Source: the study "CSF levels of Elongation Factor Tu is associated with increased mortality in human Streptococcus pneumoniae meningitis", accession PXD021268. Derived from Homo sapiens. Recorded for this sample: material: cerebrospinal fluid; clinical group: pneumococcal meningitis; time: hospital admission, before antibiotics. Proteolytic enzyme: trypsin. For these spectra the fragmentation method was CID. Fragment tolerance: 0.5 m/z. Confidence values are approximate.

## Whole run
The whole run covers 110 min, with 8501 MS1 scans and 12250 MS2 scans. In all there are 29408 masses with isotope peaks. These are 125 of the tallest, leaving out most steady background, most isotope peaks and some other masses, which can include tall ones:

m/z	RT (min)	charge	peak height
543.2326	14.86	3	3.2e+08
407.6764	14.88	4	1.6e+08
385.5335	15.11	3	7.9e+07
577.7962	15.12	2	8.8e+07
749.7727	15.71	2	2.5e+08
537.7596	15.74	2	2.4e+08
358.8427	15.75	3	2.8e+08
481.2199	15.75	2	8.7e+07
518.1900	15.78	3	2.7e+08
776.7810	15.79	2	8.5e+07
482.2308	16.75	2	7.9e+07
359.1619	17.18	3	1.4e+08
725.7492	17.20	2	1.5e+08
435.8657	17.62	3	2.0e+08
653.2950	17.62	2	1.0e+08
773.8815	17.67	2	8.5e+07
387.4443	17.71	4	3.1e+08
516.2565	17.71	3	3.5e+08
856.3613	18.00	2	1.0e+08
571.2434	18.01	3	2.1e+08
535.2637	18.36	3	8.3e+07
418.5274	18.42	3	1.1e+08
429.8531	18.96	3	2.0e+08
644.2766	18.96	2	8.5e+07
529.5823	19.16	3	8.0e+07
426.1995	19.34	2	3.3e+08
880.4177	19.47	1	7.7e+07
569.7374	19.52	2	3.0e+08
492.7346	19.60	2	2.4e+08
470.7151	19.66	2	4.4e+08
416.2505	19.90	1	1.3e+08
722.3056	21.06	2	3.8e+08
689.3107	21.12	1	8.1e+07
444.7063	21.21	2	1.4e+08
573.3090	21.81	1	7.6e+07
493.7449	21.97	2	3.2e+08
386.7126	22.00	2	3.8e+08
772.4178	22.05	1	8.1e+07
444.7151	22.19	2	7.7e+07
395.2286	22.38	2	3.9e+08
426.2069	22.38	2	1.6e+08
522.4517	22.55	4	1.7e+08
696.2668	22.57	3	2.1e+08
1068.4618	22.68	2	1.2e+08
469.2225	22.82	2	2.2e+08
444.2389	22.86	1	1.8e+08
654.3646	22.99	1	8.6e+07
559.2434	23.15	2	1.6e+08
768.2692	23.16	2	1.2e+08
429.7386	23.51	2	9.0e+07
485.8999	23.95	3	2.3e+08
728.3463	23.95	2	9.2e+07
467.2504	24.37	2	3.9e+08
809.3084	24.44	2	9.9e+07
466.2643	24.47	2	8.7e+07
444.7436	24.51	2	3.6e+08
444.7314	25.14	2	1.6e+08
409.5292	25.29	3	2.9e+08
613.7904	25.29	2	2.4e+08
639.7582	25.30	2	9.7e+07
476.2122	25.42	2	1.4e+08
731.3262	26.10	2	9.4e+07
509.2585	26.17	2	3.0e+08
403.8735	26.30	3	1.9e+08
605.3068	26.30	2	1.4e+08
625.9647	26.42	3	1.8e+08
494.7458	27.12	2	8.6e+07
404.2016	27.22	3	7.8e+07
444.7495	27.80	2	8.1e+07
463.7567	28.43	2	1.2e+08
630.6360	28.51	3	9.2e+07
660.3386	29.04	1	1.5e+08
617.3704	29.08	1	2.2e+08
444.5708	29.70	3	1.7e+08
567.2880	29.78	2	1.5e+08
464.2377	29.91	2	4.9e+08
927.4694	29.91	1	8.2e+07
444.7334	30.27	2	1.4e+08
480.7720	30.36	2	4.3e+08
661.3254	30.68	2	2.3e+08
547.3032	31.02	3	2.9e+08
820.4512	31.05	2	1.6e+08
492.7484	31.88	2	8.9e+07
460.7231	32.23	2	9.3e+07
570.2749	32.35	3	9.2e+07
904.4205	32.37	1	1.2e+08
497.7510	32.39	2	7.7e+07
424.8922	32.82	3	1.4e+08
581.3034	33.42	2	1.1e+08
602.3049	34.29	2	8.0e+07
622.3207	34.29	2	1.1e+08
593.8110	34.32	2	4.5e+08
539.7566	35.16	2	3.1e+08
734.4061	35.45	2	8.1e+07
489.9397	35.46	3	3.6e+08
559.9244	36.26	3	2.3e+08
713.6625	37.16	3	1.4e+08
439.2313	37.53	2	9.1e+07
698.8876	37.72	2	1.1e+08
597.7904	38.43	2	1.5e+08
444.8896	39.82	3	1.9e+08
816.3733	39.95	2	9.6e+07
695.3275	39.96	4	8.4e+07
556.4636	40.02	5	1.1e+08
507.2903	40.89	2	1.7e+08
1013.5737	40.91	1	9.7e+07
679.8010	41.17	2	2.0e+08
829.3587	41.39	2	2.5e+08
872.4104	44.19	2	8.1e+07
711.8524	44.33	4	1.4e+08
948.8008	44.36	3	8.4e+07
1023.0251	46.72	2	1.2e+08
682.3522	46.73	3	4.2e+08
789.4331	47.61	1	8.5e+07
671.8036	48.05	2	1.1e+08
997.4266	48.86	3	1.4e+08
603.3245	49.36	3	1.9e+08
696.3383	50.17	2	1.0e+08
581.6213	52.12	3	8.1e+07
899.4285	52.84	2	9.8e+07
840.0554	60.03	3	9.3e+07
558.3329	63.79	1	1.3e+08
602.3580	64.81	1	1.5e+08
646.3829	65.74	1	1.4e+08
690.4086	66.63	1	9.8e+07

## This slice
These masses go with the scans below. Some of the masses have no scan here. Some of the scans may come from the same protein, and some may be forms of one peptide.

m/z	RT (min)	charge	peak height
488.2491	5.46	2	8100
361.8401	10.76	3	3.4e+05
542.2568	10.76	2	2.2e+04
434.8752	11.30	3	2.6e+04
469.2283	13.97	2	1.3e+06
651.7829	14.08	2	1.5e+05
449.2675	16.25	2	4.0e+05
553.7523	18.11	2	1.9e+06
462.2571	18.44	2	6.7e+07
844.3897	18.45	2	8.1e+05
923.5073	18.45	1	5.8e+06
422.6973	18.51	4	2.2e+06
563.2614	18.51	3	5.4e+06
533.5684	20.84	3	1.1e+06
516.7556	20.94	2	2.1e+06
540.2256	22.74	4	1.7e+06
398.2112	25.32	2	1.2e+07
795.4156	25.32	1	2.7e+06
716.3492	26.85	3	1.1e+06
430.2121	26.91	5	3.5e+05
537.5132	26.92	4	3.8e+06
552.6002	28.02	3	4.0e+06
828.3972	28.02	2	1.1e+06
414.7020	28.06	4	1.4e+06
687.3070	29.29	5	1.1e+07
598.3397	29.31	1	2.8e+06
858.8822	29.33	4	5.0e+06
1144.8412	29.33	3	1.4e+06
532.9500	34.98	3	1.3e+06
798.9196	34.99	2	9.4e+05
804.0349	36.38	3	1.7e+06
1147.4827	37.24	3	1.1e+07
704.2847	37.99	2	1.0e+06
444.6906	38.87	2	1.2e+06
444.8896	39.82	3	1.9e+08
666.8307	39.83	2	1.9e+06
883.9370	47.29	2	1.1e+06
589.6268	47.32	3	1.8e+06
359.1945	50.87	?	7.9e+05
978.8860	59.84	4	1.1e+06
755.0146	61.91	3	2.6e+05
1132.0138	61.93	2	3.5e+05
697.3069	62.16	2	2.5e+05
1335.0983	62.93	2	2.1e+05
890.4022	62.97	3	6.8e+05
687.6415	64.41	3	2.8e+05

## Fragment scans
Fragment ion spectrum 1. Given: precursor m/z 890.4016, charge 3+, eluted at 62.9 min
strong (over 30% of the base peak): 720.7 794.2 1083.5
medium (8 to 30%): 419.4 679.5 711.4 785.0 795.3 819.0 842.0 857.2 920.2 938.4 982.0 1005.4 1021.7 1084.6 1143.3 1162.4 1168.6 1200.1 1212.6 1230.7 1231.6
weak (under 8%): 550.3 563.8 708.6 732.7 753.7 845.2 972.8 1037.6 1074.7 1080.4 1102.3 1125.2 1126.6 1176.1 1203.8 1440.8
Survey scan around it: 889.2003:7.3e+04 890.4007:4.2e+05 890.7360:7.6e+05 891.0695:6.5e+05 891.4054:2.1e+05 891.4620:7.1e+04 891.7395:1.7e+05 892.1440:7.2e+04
Peaks accounted for: 419.4 y3 | 550.3 y4 | 679.5 y5 | 708.6 b7 | 720.7 y12 2+ | 785.0 y13-H2O 2+ | 794.2 y13 2+ | 972.8 y16-H2O 2+ | 1021.7 y8 | 1083.5 b10 | 1084.6 b10 M+1 | 1230.7 b11 | 1231.6 b11 M+1
Potential peptides:
* GVYSSDVFDIFPGTYQTLEMFPR: very likely
Protein: Ceruloplasmin (CP, P00450)

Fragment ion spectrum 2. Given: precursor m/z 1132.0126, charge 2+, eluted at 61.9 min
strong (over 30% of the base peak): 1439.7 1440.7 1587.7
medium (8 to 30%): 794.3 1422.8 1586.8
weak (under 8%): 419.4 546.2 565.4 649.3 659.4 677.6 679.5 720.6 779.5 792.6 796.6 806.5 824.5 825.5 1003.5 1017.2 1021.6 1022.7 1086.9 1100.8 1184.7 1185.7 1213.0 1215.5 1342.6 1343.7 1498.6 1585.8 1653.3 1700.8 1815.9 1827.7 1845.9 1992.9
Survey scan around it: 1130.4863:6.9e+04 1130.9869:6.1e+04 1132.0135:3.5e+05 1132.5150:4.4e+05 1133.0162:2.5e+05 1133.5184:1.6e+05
Compared with scan 1, this peptide measures about 406.17 Da lighter. Shared peaks include scan 1's y3, y5, y8, y12 2+ and y13 2+. Shifted by that mass: scan 1's b10 to 677.6 (b6 here), b11 to 824.5 (b7 here).
Peaks accounted for: 419.4 y3 | 546.2 b5-H2O | 649.3 a6 | 659.4 b6-H2O | 677.6 b6 | 679.5 y5 | 720.6 y12 2+ | 792.6 y6 | 794.3 y13 2+ | 796.6 a7 | 806.5 b7-H2O | 824.5 b7 | 1003.5 y8-H2O | 1021.6 y8 | 1022.7 y8 M+1 | 1184.7 y9 | 1422.8 y12-NH3 | 1439.7 y12 | 1586.8 y13
Potential peptides:
* SDVFDIFPGTYQTLEMFPR: very likely
Protein: Ceruloplasmin (CP, P00450)

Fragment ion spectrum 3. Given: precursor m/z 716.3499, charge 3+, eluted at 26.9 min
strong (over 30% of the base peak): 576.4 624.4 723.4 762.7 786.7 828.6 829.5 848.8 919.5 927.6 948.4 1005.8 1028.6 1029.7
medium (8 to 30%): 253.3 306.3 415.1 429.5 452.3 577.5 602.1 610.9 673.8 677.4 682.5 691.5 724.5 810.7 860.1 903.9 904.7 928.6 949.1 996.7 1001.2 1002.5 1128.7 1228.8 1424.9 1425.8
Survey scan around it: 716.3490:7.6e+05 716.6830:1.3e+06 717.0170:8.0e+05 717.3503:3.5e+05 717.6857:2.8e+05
Peaks accounted for: 253.3 b2 | 415.1 y7 2+ | 429.5 y4 | 452.3 b4 | 576.4 y5 | 577.5 y5 M+1 | 602.1 b12-H2O 2+ | 610.9 b12 2+ | 624.4 b6 | 691.5 y6 | 723.4 b7 | 724.5 b7 M+1 | 762.7 y14 2+ | 786.7 b15 2+ | 828.6 y7 | 829.5 y7 M+1 | 848.8 y16 2+ | 860.1 b16 2+ | 919.5 b9 | 927.6 y8 | 928.6 y8 M+1 | 948.4 y18 2+ | 996.7 y19-H2O 2+ | 1001.2 b19 2+ | 1005.8 y19 2+ | 1028.6 y9 | 1228.8 y11 | 1424.9 y13
Potential peptides:
* HDAQGDVPVTVTVHDFPGKK: near certain
Protein: Complement C3 (C3, P01024)

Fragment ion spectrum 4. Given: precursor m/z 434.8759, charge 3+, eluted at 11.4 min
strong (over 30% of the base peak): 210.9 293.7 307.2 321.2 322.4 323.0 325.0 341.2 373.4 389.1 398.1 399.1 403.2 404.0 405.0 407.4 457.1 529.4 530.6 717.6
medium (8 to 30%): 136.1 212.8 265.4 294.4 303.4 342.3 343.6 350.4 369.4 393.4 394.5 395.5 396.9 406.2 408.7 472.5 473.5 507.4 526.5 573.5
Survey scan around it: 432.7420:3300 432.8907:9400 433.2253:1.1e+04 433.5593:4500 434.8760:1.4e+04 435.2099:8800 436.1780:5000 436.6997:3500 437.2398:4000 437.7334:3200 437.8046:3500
Peaks accounted for: 136.1 imm Y | 293.7 b4 2+ | 294.4 b2 | 350.4 y7-H2O 2+ | 373.4 y3 | 472.5 y4 | 573.5 y5 | 717.6 y7
Potential peptides:
* RHYEGSTVPEK: near certain
Protein: Haptoglobin (HP, P00738)

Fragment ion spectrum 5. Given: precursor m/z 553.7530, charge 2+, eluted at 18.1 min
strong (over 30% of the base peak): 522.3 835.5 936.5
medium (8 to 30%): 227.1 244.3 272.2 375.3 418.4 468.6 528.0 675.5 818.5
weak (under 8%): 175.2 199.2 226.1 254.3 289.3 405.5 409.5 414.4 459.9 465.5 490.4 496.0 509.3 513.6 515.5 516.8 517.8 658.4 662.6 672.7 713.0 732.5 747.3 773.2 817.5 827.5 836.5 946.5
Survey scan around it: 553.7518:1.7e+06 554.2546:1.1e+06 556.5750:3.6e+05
Peaks accounted for: 175.2 y1 | 244.3 a2 | 254.3 b2-H2O | 272.2 b2 | 375.3 y3 | 414.4 b3-H2O | 418.4 y7 2+ | 468.6 y8 2+ | 490.4 y4 | 658.4 y6-NH3 | 675.5 y6 | 732.5 b6 | 817.5 y7-H2O | 818.5 y7-NH3 | 835.5 y7 | 836.5 y7 M+1 | 936.5 y8
Potential peptides:
* [+57.0215]-ITC[+57.0215]QGDSLR: likely
Protein: Immunoglobulin lambda variable 3-19 (IGLV3-19, P01714), if the peptide is right

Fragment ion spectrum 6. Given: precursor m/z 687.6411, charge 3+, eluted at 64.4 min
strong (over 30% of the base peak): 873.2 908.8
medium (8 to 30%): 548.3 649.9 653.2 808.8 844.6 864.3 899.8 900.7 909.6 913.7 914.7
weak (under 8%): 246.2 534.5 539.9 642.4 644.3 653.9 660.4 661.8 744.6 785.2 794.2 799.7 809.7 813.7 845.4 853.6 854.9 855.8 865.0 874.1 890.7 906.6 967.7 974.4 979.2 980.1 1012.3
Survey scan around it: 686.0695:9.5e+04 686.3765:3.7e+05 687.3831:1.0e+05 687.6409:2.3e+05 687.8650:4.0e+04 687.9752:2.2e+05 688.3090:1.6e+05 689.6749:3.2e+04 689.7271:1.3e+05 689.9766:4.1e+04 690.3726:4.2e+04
Peaks accounted for: -
Potential peptides: unidentified

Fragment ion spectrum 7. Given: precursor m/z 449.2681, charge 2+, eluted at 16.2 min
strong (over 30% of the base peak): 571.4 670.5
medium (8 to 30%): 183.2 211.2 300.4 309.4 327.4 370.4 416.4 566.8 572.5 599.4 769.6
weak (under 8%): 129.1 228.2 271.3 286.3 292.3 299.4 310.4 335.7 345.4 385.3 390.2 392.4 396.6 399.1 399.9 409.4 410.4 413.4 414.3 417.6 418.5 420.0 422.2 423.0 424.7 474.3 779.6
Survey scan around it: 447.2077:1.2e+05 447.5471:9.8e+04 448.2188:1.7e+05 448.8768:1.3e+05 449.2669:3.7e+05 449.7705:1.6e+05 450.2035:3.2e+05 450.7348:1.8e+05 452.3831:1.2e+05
Peaks accounted for: 211.2 b2-NH3 | 228.2 b2 | 271.3 y2-NH3 | 286.3 y5 2+ | 299.4 a3 | 309.4 b3-H2O | 327.4 b3 | 345.4 y3 | 474.3 y4 | 571.4 y5 | 572.5 y5 M+1 | 670.5 y6 | 769.6 y7
Potential peptides:
* KVVPEGIR: near certain
Protein: Complement C3 (C3, P01024)

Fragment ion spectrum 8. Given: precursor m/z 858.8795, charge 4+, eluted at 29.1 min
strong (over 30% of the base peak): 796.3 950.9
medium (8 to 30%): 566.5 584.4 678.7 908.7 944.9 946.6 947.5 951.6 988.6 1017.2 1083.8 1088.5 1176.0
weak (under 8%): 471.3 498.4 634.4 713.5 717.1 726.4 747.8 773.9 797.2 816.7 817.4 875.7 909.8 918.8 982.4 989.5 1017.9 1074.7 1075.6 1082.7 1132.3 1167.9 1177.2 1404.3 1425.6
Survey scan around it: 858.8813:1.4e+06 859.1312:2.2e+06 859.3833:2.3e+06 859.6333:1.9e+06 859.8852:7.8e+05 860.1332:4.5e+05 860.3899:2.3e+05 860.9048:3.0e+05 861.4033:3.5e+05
Peaks accounted for: 471.3 b5 | 498.4 y4 | 566.5 b6-H2O | 584.4 b6 | 678.7 y18 3+ | 726.4 y6 | 796.3 y14 2+ | 908.7 y16 2+ | 946.6 y8 | 947.5 y8 M+1 | 950.9 y25 3+ | 988.6 y17 2+ or y26 3+ | 1017.2 y18 2+ | 1083.8 y9 or b20 2+ | 1088.5 y29 3+ | 1132.3 y20 2+ | 1167.9 y21 2+ | 1176.0 b22 2+ | 1425.6 y25 2+
Potential peptides:
* AVGDKLPEC[+57.0215]EADDGC[+57.0215]PKPPEIAHGYVEHSVR: near certain
Protein: Haptoglobin (HP, P00738)

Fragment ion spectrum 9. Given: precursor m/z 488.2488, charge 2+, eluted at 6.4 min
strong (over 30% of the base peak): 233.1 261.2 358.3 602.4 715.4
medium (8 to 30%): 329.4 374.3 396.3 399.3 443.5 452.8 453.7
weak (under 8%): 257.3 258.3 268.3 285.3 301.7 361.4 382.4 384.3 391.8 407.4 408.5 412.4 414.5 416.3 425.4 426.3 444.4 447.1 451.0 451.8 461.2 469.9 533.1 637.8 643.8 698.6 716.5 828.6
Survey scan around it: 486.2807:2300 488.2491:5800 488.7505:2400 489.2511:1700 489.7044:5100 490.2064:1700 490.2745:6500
Peaks accounted for: 233.1 a2 | 261.2 y2 | 374.3 b3 | 602.4 y5 | 715.4 y6 | 716.5 y6 M+1
Potential peptides:
* EMLIEVIE: toss-up
Protein: AP-3 complex subunit beta-1 (AP3B1, O00203), if the peptide is right

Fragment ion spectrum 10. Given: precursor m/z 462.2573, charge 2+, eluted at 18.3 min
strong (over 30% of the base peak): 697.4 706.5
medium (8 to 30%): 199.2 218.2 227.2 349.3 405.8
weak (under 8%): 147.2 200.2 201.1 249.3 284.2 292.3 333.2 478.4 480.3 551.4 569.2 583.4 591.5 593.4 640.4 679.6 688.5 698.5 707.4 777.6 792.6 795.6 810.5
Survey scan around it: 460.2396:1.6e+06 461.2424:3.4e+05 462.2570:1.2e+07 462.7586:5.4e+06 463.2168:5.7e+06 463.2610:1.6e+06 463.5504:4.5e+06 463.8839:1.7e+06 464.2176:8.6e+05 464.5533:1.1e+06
Peaks accounted for: 147.2 y1 | 199.2 a2 | 218.2 y2 | 227.2 b2 | 284.2 b3 | 333.2 y3 | 349.3 y7 2+ | 405.8 y8 2+ | 478.4 b5 | 583.4 y5 | 591.5 b6 | 640.4 y6 | 688.5 b7-H2O | 697.4 y7 | 698.5 y7 M+1 | 706.5 b7 | 707.4 b7 M+1 | 810.5 y8
Potential peptides:
* ILGGHLDAK: near certain
Protein: Haptoglobin (HP, P00738) (or a close relative)

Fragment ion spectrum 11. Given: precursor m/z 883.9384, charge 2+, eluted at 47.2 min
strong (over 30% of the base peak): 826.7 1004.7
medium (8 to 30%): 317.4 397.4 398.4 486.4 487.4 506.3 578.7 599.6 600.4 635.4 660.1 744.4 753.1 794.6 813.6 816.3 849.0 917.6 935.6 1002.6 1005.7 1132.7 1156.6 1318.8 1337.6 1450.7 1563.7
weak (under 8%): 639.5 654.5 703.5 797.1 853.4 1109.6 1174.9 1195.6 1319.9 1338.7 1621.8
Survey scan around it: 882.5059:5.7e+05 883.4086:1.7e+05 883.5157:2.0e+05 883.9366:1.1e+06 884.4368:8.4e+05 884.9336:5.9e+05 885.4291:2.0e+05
Peaks accounted for: 317.4 y3 | 397.4 y7 2+ | 506.3 b4 | 635.4 b5 | 660.1 y12 2+ | 753.1 y13 2+ | 826.7 y14 2+ | 1004.7 y9 | 1005.7 y9 M+1 | 1132.7 y10 | 1156.6 b10-H2O | 1318.8 y12 | 1319.9 y12 M+1 | 1337.6 b11 | 1338.7 b11 M+1 | 1450.7 b12 | 1563.7 b13
Potential peptides:
* DFWGEKPNLSYIIGK: near certain
Protein: Complement C3 (C3, P01024)

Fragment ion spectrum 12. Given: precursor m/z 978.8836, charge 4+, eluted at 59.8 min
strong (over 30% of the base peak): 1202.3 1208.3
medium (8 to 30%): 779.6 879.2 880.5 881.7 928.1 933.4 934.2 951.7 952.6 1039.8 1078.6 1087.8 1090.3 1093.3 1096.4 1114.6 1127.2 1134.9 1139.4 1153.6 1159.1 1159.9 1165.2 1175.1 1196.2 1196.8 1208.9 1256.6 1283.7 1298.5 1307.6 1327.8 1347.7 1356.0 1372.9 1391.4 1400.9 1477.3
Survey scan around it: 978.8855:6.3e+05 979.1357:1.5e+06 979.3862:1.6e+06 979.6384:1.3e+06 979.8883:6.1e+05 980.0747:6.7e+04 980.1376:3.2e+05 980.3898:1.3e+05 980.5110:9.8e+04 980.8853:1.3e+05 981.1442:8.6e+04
Peaks accounted for: 779.6 y7 | 880.5 y8 | 881.7 y8 M+1 | 928.1 y25 3+ or b17-H2O 2+ | 951.7 y9 | 952.6 y9 M+1 | 1039.8 y28 3+ | 1114.6 y10 or b9-H2O | 1134.9 b20 2+ | 1139.4 y19 2+ | 1165.2 y31 3+ | 1208.3 y32 3+ | 1256.6 b22 2+ | 1283.7 y22 2+ or y11-NH3 | 1347.7 b12 | 1356.0 y24 2+ | 1391.4 y25 2+ or b24-H2O 2+ | 1477.3 y27 2+
Potential peptides:
* YQEDTC[+57.0215]YGDAGSAFAVHDLEEDTWYATGILSFDK + a calcium ion in place of two protons (+37.947 Da) (site open): toss-up
Protein: Haptoglobin (HP, P00738), if the peptide is right

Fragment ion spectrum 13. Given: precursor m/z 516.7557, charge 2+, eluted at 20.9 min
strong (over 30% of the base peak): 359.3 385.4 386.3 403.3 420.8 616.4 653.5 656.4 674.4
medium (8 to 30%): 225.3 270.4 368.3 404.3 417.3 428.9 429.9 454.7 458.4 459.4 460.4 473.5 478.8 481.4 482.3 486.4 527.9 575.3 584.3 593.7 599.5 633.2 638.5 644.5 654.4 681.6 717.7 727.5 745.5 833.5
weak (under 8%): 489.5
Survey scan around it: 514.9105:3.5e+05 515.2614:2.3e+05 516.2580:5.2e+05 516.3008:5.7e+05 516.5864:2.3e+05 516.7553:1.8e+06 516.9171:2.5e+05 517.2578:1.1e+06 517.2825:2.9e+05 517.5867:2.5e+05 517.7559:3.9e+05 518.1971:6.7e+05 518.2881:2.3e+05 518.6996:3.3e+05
Peaks accounted for: 270.4 y2-H2O | 359.3 b4 | 417.3 y3 | 460.4 y8 2+ | 616.4 b6 | 674.4 y5 | 727.5 b7-H2O | 745.5 b7
Potential peptides:
* ISASAE[+57.0215]ELR: long shot
Protein: Apolipoprotein A-IV (APOA4, P06727), if the peptide is right

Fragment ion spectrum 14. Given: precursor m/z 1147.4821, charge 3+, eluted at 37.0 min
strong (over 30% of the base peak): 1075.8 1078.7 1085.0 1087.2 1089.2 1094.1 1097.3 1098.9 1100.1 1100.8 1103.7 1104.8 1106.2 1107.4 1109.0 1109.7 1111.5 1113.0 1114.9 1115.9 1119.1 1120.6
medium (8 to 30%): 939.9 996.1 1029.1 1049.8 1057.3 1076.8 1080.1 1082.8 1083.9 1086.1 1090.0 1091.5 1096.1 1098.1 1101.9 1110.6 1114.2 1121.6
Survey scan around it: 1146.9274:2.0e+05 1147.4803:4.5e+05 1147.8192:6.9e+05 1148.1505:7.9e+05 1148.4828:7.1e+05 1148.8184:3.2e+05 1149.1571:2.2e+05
Peaks accounted for: -
Potential peptides: unidentified

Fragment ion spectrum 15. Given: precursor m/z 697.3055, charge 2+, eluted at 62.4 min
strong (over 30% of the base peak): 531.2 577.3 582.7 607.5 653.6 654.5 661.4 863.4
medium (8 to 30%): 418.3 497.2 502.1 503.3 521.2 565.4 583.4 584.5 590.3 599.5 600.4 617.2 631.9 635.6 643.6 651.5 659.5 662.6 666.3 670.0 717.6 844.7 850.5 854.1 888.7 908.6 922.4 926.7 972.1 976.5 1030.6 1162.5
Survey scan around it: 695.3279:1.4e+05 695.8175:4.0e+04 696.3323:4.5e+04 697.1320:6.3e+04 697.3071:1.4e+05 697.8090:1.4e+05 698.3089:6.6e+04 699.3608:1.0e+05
Peaks accounted for: 418.3 y3 | 531.2 y4 | 590.3 b5 | 863.4 b7 | 976.5 b8 | 1030.6 y8 | 1162.5 b9
Potential peptides:
* SEFPESWLWNV: near certain
Protein: Complement C3 (C3, P01024)

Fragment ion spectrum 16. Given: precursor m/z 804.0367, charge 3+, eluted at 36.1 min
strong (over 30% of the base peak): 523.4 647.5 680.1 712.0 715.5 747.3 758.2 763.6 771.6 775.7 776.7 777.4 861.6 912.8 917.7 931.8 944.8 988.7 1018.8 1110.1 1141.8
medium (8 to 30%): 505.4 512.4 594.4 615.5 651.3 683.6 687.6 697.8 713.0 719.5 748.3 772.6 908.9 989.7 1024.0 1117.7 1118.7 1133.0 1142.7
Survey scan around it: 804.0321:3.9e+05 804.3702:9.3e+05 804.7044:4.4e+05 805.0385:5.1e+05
Peaks accounted for: 505.4 y4-H2O | 523.4 y4 | 594.4 y5 | 647.5 b11 2+ | 712.0 b12 2+ | 747.3 b13 2+ | 908.9 b16 2+ | 917.7 y8 | 931.8 y16 2+ | 944.8 b17 2+ | 988.7 y9 | 989.7 y9 M+1 | 1117.7 y10 | 1118.7 y10 M+1 | 1141.8 y20 2+
Potential peptides:
* KGDTFSC[+57.0215]M[+15.9949]VGH[+57.0215]EALPLAFTQK: long shot
* [+57.0215]-KGDTFSC[+57.0215]M[+15.9949]VGHEALPLAFTQK: long shot
Localization is not certain.
Protein: Immunoglobulin heavy constant alpha 1 (IGHA1, P01876), if the peptide is right

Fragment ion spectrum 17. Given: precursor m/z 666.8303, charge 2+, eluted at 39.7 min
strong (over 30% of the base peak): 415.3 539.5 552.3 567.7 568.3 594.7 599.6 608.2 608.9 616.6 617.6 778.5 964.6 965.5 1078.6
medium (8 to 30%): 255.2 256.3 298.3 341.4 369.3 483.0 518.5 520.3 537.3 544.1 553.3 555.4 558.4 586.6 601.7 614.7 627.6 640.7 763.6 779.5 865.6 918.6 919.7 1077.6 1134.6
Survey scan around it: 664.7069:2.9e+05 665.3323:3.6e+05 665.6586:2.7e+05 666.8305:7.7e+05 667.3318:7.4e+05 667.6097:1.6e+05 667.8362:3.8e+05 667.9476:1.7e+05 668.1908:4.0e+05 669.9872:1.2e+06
Peaks accounted for: 255.2 y2 | 369.3 b4 | 415.3 y3 | 483.0 y7 2+ | 537.3 b5-H2O | 539.5 y8 2+ | 552.3 y4 | 553.3 y4 M+1 | 555.4 b5 | 616.6 y10 2+ | 778.5 y6 | 779.5 y6 M+1 | 918.6 b8 | 964.6 y7 | 1077.6 y8 | 1078.6 b9 | 1134.6 y9
Potential peptides:
* TPGIWLLHC[+57.0215]HV: near certain
Protein: Ceruloplasmin (CP, P00450)

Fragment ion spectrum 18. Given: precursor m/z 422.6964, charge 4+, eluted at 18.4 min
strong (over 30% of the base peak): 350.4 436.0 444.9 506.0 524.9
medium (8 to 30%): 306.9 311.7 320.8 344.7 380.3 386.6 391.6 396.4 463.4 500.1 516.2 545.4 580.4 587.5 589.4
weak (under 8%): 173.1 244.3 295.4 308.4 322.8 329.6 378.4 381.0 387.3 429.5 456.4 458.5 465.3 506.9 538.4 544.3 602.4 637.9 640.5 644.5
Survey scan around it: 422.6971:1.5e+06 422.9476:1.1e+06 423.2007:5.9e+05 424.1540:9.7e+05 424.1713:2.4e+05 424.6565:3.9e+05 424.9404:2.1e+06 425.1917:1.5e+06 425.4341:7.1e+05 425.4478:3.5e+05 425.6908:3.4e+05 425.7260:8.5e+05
Peaks accounted for: 173.1 b2 | 244.3 y2 | 320.8 b6 2+ | 350.4 y9 3+ | 380.3 y7 2+ | 391.6 b7-H2O 2+ | 396.4 b4-H2O | 429.5 y4 | 444.9 y8 2+ | 463.4 y12 3+ | 465.3 b8 2+ | 506.0 y13 3+ | 524.9 y9 2+ | 580.4 y10-H2O 2+ | 589.4 y5 or y10 2+ | 637.9 y11 2+ | 640.5 b6
Potential peptides:
* GDKLPEC[+57.0215]EAVC[+57.0215]GKPK: near certain
Protein: Haptoglobin (HP, P00738) (or a close relative)

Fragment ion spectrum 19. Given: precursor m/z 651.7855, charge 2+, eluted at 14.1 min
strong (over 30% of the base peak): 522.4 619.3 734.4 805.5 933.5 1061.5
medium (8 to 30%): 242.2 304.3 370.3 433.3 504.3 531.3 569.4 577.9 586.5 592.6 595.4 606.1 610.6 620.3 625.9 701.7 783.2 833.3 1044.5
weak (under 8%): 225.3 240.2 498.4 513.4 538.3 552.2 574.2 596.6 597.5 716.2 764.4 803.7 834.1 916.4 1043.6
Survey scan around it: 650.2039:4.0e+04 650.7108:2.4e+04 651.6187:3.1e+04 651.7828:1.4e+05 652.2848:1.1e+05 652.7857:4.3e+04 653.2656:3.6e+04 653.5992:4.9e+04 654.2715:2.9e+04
Peaks accounted for: 225.3 b2-NH3 | 242.2 b2 | 304.3 y2 | 370.3 b3 | 433.3 y3 | 498.4 b4 | 504.3 y4 | 522.4 y9-H2O 2+ | 531.3 y9 2+ | 569.4 b5 | 586.5 y10-H2O 2+ | 595.4 y10 2+ | 619.3 y5 | 620.3 y5 M+1 | 734.4 y6 | 805.5 y7 | 916.4 y8-NH3 | 933.5 y8 | 1043.6 y9-H2O | 1044.5 y9-NH3 | 1061.5 y9
Potential peptides:
* LQQQADDAEER: near certain
Protein: Isoform 2 of Tropomyosin alpha-3 chain (TPM3, P06753-2) (or a close relative)

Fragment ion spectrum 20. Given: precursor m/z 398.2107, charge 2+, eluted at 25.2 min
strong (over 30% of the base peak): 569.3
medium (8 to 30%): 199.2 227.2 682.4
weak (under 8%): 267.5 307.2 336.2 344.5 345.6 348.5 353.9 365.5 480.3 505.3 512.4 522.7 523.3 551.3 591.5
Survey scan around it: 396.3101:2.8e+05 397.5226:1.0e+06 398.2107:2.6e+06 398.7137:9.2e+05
Against scan 10, this peptide measures about 128.09 Da lighter. Recurring here: scan 10's b2. Shifted by that mass: scan 10's y7 to 569.3 (y6 here), y8 to 682.4 (y7 here).
Peaks accounted for: 199.2 a2 | 227.2 b2 | 353.9 b7 2+ | 551.3 y6-H2O | 569.3 y6 | 682.4 y7
Potential peptides:
* ILGGHLDA: near certain
Protein: Haptoglobin (HP, P00738) (or a close relative)

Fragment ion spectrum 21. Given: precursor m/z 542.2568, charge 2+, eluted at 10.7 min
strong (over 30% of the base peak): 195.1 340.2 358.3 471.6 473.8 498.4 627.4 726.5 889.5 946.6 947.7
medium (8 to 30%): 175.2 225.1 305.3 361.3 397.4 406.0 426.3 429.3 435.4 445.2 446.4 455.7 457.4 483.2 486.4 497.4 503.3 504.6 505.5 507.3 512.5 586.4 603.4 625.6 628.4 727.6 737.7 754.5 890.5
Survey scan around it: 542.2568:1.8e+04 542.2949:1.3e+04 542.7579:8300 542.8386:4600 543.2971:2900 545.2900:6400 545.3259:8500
Compared with scan 8, the neutral mass is about 2348.99 Da lighter. Shared peaks include scan 8's y4, y6 and y8.
Peaks accounted for: 175.2 y1 | 195.1 b2 | 340.2 b3-H2O | 358.3 b3 | 361.3 y3 | 406.0 b7 2+ | 429.3 a4 | 445.2 y7 2+ | 457.4 b4 | 473.8 y8 2+ | 498.4 y4 | 586.4 b5 | 627.4 y5 | 628.4 y5 M+1 | 726.5 y6 | 727.6 y6 M+1 | 889.5 y7 | 890.5 y7 M+1 | 946.6 y8 | 947.7 y8 M+1
Potential peptides:
* HGYVEHSVR: near certain
Protein: Haptoglobin (HP, P00738)

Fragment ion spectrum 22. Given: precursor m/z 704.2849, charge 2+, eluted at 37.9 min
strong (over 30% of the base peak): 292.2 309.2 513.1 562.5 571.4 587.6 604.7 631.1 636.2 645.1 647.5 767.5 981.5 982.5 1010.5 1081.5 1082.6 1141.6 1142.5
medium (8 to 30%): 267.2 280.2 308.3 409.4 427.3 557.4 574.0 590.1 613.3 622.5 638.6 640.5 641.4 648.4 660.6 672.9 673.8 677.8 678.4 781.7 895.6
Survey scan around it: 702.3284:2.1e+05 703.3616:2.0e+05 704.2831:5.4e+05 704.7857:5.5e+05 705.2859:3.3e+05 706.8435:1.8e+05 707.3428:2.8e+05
Peaks accounted for: 267.2 y2 | 309.2 b3-H2O | 427.3 y3 | 513.1 b5 | 571.4 b10 2+ | 613.3 y4 | 641.4 b6 | 647.5 y11 2+ | 767.5 y6 | 895.6 y7 | 981.5 b9 | 982.5 b9 M+1 | 1010.5 y8 | 1081.5 y9 | 1082.6 y9 M+1 | 1141.6 b10 | 1142.5 b10 M+1
Potential peptides:
* NPDADKGPWC[+57.0215]FT: near certain
Protein: Plasminogen (PLG, P00747)

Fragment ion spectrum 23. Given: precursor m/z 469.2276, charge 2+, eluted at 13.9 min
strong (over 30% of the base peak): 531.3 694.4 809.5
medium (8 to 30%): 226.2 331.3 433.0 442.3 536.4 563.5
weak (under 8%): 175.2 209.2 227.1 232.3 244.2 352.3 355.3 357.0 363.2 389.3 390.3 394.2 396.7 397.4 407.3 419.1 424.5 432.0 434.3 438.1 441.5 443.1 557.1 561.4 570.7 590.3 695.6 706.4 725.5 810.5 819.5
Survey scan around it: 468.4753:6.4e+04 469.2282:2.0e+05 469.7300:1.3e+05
Peaks accounted for: 175.2 y1 | 226.2 b2-H2O | 232.3 y2 | 244.2 b2 | 331.3 y3 | 389.3 b3-H2O | 390.3 b3-NH3 | 407.3 b3 | 442.3 y4-H2O | 531.3 y5 | 590.3 b5-NH3 | 694.4 y6 | 695.6 y6 M+1 | 706.4 b6 | 809.5 y7 | 810.5 y7 M+1
Potential peptides:
* KDYAEVGR: near certain
Protein: Haptoglobin (HP, P00738)

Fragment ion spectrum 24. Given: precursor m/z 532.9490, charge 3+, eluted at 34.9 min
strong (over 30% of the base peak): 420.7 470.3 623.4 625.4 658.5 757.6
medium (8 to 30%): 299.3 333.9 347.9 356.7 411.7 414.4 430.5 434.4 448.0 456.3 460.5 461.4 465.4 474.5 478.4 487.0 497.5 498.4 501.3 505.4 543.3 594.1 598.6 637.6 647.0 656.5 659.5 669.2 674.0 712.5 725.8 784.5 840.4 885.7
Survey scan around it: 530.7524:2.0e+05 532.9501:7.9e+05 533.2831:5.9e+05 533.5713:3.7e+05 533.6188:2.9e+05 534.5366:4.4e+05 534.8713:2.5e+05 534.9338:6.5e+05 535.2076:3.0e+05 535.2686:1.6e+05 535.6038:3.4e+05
Peaks accounted for: 356.7 b6 2+ | 420.7 b7 2+ | 430.5 y4 | 434.4 a4 or y8-H2O 2+ | 461.4 b8-H2O 2+ | 470.3 b8 2+ | 487.0 y9 2+ | 543.3 y5 | 625.4 b5 or y11 2+ | 658.5 y6 | 659.5 y6 M+1 | 674.0 y12 2+ | 712.5 b6 | 757.6 y7 | 840.4 b7 | 885.7 y8
Potential peptides:
* LHPNYSQVDIGLIK: near certain
Protein: Haptoglobin (HP, P00738)

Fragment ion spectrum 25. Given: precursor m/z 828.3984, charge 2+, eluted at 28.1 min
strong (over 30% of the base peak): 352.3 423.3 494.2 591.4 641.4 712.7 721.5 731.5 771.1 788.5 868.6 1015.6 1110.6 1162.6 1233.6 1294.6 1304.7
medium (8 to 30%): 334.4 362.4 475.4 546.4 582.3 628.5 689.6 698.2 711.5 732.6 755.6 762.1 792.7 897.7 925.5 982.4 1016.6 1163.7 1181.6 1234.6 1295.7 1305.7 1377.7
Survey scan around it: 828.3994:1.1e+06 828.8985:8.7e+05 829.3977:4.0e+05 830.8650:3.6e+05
Peaks accounted for: 352.3 b3 | 362.4 y3 | 423.3 b4 | 475.4 y4 | 494.2 b5 | 546.4 y5 | 582.3 y10 2+ or b11-H2O 2+ | 591.4 b11 2+ | 641.4 b6 | 721.5 y13 2+ | 731.5 y7 | 732.6 y7 M+1 | 755.6 b14 2+ | 762.1 y14-H2O 2+ | 771.1 y14 2+ | 788.5 b7 | 868.6 y8 | 925.5 b8 | 982.4 b9 | 1015.6 y9 | 1016.6 y9 M+1 | 1110.6 b10 | 1162.6 y10 | 1163.7 y10 M+1 | 1181.6 b11 | 1233.6 y11 | 1234.6 y11 M+1 | 1294.6 b12 | 1295.7 b12 M+1 | 1304.7 y12 | 1305.7 y12 M+1 | 1377.7 b13-H2O
Potential peptides:
* DVHAAFFHGQALTNK: near certain
Protein: Ceruloplasmin (CP, P00450)

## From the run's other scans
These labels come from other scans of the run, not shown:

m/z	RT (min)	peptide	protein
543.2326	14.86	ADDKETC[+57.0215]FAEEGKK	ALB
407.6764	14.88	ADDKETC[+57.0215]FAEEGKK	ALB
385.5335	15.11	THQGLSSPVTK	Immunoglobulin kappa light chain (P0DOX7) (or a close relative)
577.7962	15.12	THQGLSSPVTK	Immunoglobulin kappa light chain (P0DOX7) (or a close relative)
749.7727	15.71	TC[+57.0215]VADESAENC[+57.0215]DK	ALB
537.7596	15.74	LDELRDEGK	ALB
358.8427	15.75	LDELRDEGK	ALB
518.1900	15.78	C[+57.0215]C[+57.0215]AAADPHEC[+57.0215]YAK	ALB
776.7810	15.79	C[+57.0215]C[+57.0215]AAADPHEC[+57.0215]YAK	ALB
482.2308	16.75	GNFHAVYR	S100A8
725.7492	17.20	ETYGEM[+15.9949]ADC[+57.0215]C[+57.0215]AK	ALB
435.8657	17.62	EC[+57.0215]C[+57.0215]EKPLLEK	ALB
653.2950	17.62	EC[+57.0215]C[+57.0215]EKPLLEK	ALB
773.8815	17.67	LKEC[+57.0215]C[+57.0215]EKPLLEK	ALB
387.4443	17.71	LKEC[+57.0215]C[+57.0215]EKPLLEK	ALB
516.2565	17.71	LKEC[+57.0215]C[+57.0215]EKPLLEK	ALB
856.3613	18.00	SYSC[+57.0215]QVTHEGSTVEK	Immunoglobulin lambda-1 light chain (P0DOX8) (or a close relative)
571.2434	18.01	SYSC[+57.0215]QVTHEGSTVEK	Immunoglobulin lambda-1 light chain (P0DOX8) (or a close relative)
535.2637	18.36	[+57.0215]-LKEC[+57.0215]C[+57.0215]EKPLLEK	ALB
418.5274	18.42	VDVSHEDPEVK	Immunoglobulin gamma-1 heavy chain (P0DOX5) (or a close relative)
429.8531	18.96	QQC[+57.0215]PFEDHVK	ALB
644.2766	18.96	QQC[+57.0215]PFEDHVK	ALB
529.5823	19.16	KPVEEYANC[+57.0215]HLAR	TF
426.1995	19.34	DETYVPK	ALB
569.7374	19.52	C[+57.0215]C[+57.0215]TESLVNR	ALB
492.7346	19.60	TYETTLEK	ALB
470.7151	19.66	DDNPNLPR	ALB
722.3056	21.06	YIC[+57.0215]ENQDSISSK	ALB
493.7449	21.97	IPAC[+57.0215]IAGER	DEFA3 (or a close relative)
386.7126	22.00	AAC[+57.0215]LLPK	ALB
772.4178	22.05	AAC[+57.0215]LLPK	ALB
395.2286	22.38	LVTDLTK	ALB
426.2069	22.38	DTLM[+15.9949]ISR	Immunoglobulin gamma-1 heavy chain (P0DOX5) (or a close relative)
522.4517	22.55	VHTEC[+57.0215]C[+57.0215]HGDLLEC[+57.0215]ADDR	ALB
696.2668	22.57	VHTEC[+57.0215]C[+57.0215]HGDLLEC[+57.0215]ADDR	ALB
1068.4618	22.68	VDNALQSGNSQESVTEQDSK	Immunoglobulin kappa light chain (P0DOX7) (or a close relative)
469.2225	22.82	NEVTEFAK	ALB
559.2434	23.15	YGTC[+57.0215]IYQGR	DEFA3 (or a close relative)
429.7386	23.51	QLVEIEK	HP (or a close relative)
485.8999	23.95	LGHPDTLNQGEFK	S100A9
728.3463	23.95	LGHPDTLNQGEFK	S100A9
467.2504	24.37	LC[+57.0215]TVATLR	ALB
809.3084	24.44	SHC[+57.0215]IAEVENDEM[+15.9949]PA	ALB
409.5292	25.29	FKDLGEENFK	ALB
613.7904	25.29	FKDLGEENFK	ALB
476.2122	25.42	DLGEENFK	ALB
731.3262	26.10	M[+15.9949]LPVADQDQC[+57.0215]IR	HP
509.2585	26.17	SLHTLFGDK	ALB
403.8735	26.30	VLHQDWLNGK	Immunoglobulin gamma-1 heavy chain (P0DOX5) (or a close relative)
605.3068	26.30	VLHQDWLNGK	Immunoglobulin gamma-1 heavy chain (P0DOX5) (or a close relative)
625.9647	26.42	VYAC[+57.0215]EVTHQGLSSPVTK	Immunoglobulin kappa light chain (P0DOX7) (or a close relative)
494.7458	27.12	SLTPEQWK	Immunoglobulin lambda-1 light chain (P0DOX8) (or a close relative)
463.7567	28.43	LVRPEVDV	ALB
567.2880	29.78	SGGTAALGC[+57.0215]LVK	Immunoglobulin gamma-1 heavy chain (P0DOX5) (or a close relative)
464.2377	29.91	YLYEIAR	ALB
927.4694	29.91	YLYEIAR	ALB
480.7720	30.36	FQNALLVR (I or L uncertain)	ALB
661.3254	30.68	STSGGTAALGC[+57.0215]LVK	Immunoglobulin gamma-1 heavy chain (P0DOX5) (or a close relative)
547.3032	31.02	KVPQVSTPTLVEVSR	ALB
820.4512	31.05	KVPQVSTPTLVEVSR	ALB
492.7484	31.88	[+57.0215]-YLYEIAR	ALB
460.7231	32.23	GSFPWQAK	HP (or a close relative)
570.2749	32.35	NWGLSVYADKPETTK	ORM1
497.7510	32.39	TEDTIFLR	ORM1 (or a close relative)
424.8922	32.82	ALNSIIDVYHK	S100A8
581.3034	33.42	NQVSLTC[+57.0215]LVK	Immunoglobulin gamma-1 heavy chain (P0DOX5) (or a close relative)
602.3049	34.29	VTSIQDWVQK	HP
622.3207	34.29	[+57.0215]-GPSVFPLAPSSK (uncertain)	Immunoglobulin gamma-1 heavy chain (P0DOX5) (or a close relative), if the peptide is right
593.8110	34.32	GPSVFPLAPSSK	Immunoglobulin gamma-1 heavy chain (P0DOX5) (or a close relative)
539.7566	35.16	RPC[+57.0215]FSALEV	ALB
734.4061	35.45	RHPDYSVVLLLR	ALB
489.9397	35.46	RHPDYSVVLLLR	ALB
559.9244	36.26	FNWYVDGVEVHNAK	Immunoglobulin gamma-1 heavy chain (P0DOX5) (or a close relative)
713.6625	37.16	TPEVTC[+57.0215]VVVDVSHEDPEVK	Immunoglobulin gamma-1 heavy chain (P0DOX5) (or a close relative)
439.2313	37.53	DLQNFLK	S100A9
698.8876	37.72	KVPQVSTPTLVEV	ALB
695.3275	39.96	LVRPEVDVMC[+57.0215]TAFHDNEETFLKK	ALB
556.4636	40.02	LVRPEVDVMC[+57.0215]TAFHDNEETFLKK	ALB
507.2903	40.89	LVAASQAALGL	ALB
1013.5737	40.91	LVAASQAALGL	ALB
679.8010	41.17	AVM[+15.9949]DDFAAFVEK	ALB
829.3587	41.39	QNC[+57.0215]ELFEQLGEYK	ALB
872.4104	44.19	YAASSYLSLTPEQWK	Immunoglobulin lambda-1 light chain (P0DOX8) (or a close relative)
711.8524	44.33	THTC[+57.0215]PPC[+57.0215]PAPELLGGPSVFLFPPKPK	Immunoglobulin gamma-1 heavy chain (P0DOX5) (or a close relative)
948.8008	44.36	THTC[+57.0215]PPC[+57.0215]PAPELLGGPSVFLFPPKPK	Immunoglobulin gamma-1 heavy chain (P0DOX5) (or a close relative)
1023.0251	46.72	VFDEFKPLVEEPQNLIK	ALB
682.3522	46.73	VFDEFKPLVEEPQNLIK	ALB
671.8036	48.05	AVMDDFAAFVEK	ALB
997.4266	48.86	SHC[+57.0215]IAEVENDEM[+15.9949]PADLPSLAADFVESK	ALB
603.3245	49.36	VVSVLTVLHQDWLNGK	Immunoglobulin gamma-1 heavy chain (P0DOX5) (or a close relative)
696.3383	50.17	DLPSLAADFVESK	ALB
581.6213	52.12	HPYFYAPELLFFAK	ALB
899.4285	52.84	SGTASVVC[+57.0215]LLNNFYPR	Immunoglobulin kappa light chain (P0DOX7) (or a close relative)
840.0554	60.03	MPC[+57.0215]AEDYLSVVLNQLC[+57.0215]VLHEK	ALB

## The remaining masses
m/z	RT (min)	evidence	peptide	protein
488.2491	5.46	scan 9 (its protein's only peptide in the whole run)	EMLIEVIE (uncertain)	AP3B1, if the peptide is right (rests on one peptide)
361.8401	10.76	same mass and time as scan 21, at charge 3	HGYVEHSVR	HP
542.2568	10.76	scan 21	HGYVEHSVR	HP
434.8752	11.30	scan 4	RHYEGSTVPEK	HP
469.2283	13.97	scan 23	KDYAEVGR	HP
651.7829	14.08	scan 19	LQQQADDAEER	TPM3 (or a close relative)
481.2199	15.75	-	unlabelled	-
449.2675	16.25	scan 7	KVVPEGIR	C3
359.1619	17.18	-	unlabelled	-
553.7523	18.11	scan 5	[+57.0215]-ITC[+57.0215]QGDSLR (uncertain)	IGLV3-19, if the peptide is right
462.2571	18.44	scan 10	ILGGHLDAK	HP (or a close relative)
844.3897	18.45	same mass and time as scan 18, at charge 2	GDKLPEC[+57.0215]EAVC[+57.0215]GKPK	HP (or a close relative)
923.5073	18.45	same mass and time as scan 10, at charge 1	ILGGHLDAK	HP (or a close relative)
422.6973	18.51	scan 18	GDKLPEC[+57.0215]EAVC[+57.0215]GKPK	HP (or a close relative)
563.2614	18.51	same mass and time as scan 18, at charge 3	GDKLPEC[+57.0215]EAVC[+57.0215]GKPK	HP (or a close relative)
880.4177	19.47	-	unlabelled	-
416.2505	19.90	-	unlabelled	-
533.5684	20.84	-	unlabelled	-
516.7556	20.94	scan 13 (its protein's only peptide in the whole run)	ISASAE[+57.0215]ELR (only a guess)	APOA4, if the peptide is right (rests on one peptide)
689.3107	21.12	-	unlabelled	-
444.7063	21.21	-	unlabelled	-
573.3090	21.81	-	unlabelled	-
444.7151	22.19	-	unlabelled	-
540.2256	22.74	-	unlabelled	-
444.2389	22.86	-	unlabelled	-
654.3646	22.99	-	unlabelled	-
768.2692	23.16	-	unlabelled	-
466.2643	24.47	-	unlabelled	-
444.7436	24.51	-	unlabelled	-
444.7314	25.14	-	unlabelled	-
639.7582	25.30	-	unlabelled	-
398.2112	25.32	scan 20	ILGGHLDA	HP (or a close relative)
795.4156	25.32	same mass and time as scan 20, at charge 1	ILGGHLDA	HP (or a close relative)
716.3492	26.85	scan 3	HDAQGDVPVTVTVHDFPGKK	C3
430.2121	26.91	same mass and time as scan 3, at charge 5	HDAQGDVPVTVTVHDFPGKK	C3
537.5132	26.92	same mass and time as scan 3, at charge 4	HDAQGDVPVTVTVHDFPGKK	C3
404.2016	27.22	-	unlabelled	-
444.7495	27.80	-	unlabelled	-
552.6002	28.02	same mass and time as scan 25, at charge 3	DVHAAFFHGQALTNK	CP
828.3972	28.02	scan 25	DVHAAFFHGQALTNK	CP
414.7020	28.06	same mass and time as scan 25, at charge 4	DVHAAFFHGQALTNK	CP
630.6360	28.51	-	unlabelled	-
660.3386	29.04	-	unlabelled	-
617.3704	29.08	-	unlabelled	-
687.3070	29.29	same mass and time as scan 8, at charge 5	AVGDKLPEC[+57.0215]EADDGC[+57.0215]PKPPEIAHGYVEHSVR	HP
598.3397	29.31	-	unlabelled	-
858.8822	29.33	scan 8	AVGDKLPEC[+57.0215]EADDGC[+57.0215]PKPPEIAHGYVEHSVR	HP
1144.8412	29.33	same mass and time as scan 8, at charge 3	AVGDKLPEC[+57.0215]EADDGC[+57.0215]PKPPEIAHGYVEHSVR	HP
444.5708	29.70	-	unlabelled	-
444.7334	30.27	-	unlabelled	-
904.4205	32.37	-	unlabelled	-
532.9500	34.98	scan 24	LHPNYSQVDIGLIK	HP
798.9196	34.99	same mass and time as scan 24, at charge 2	LHPNYSQVDIGLIK	HP
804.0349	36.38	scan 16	KGDTFSC[+57.0215]M[+15.9949]VGH[+57.0215]EALPLAFTQK (only a guess)	IGHA1, if the peptide is right
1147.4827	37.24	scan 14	unlabelled	-
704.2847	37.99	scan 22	NPDADKGPWC[+57.0215]FT	PLG
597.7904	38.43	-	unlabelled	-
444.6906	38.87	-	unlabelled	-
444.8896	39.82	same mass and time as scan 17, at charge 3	TPGIWLLHC[+57.0215]HV	CP
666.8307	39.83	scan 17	TPGIWLLHC[+57.0215]HV	CP
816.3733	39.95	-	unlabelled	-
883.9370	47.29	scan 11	DFWGEKPNLSYIIGK	C3
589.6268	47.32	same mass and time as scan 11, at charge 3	DFWGEKPNLSYIIGK	C3
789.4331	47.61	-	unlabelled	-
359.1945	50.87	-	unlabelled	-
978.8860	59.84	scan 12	YQEDTC[+57.0215]YGDAGSAFAVHDLEEDTWYATGILSFDK plus a calcium ion in place of two protons (+37.947 Da), site not determined (only a guess)	HP, if the peptide is right
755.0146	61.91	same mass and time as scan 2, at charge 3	SDVFDIFPGTYQTLEMFPR	CP
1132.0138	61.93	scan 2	SDVFDIFPGTYQTLEMFPR	CP
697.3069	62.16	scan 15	SEFPESWLWNV	C3
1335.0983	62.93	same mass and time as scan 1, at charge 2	GVYSSDVFDIFPGTYQTLEMFPR	CP
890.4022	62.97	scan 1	GVYSSDVFDIFPGTYQTLEMFPR	CP
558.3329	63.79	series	likely an ethoxylated polymer, one of a series with steps of C2H4O	-
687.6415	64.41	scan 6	unlabelled	-
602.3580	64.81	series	likely an ethoxylated polymer, one of a series with steps of C2H4O	-
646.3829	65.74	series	likely an ethoxylated polymer, one of a series with steps of C2H4O	-
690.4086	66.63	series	likely an ethoxylated polymer, one of a series with steps of C2H4O	-

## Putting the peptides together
- Scans 1, 2, 17 and 25: 4 peptides of Ceruloplasmin (CP, P00450). These scans cover residues 293-307 and 1009-1042 of its 1065 residues.
- Scans 3, 7, 11 and 15: 4 peptides of Complement C3 (C3, P01024). These scans cover residues 47-66, 765-775, 930-937 and 1610-1624 of its 1663 residues.
- Scans 4, 8, 10, 18, 20, 21, 23 and 24: 8 peptides of Haptoglobin (HP, P00738). These scans cover residues 41-49, 78-108, 139-153, 162-170, 238-251, 270-277 and 311-321 of its 406 residues. 3 of the peptides could also come from a close relative. Scan 12 may belong here too.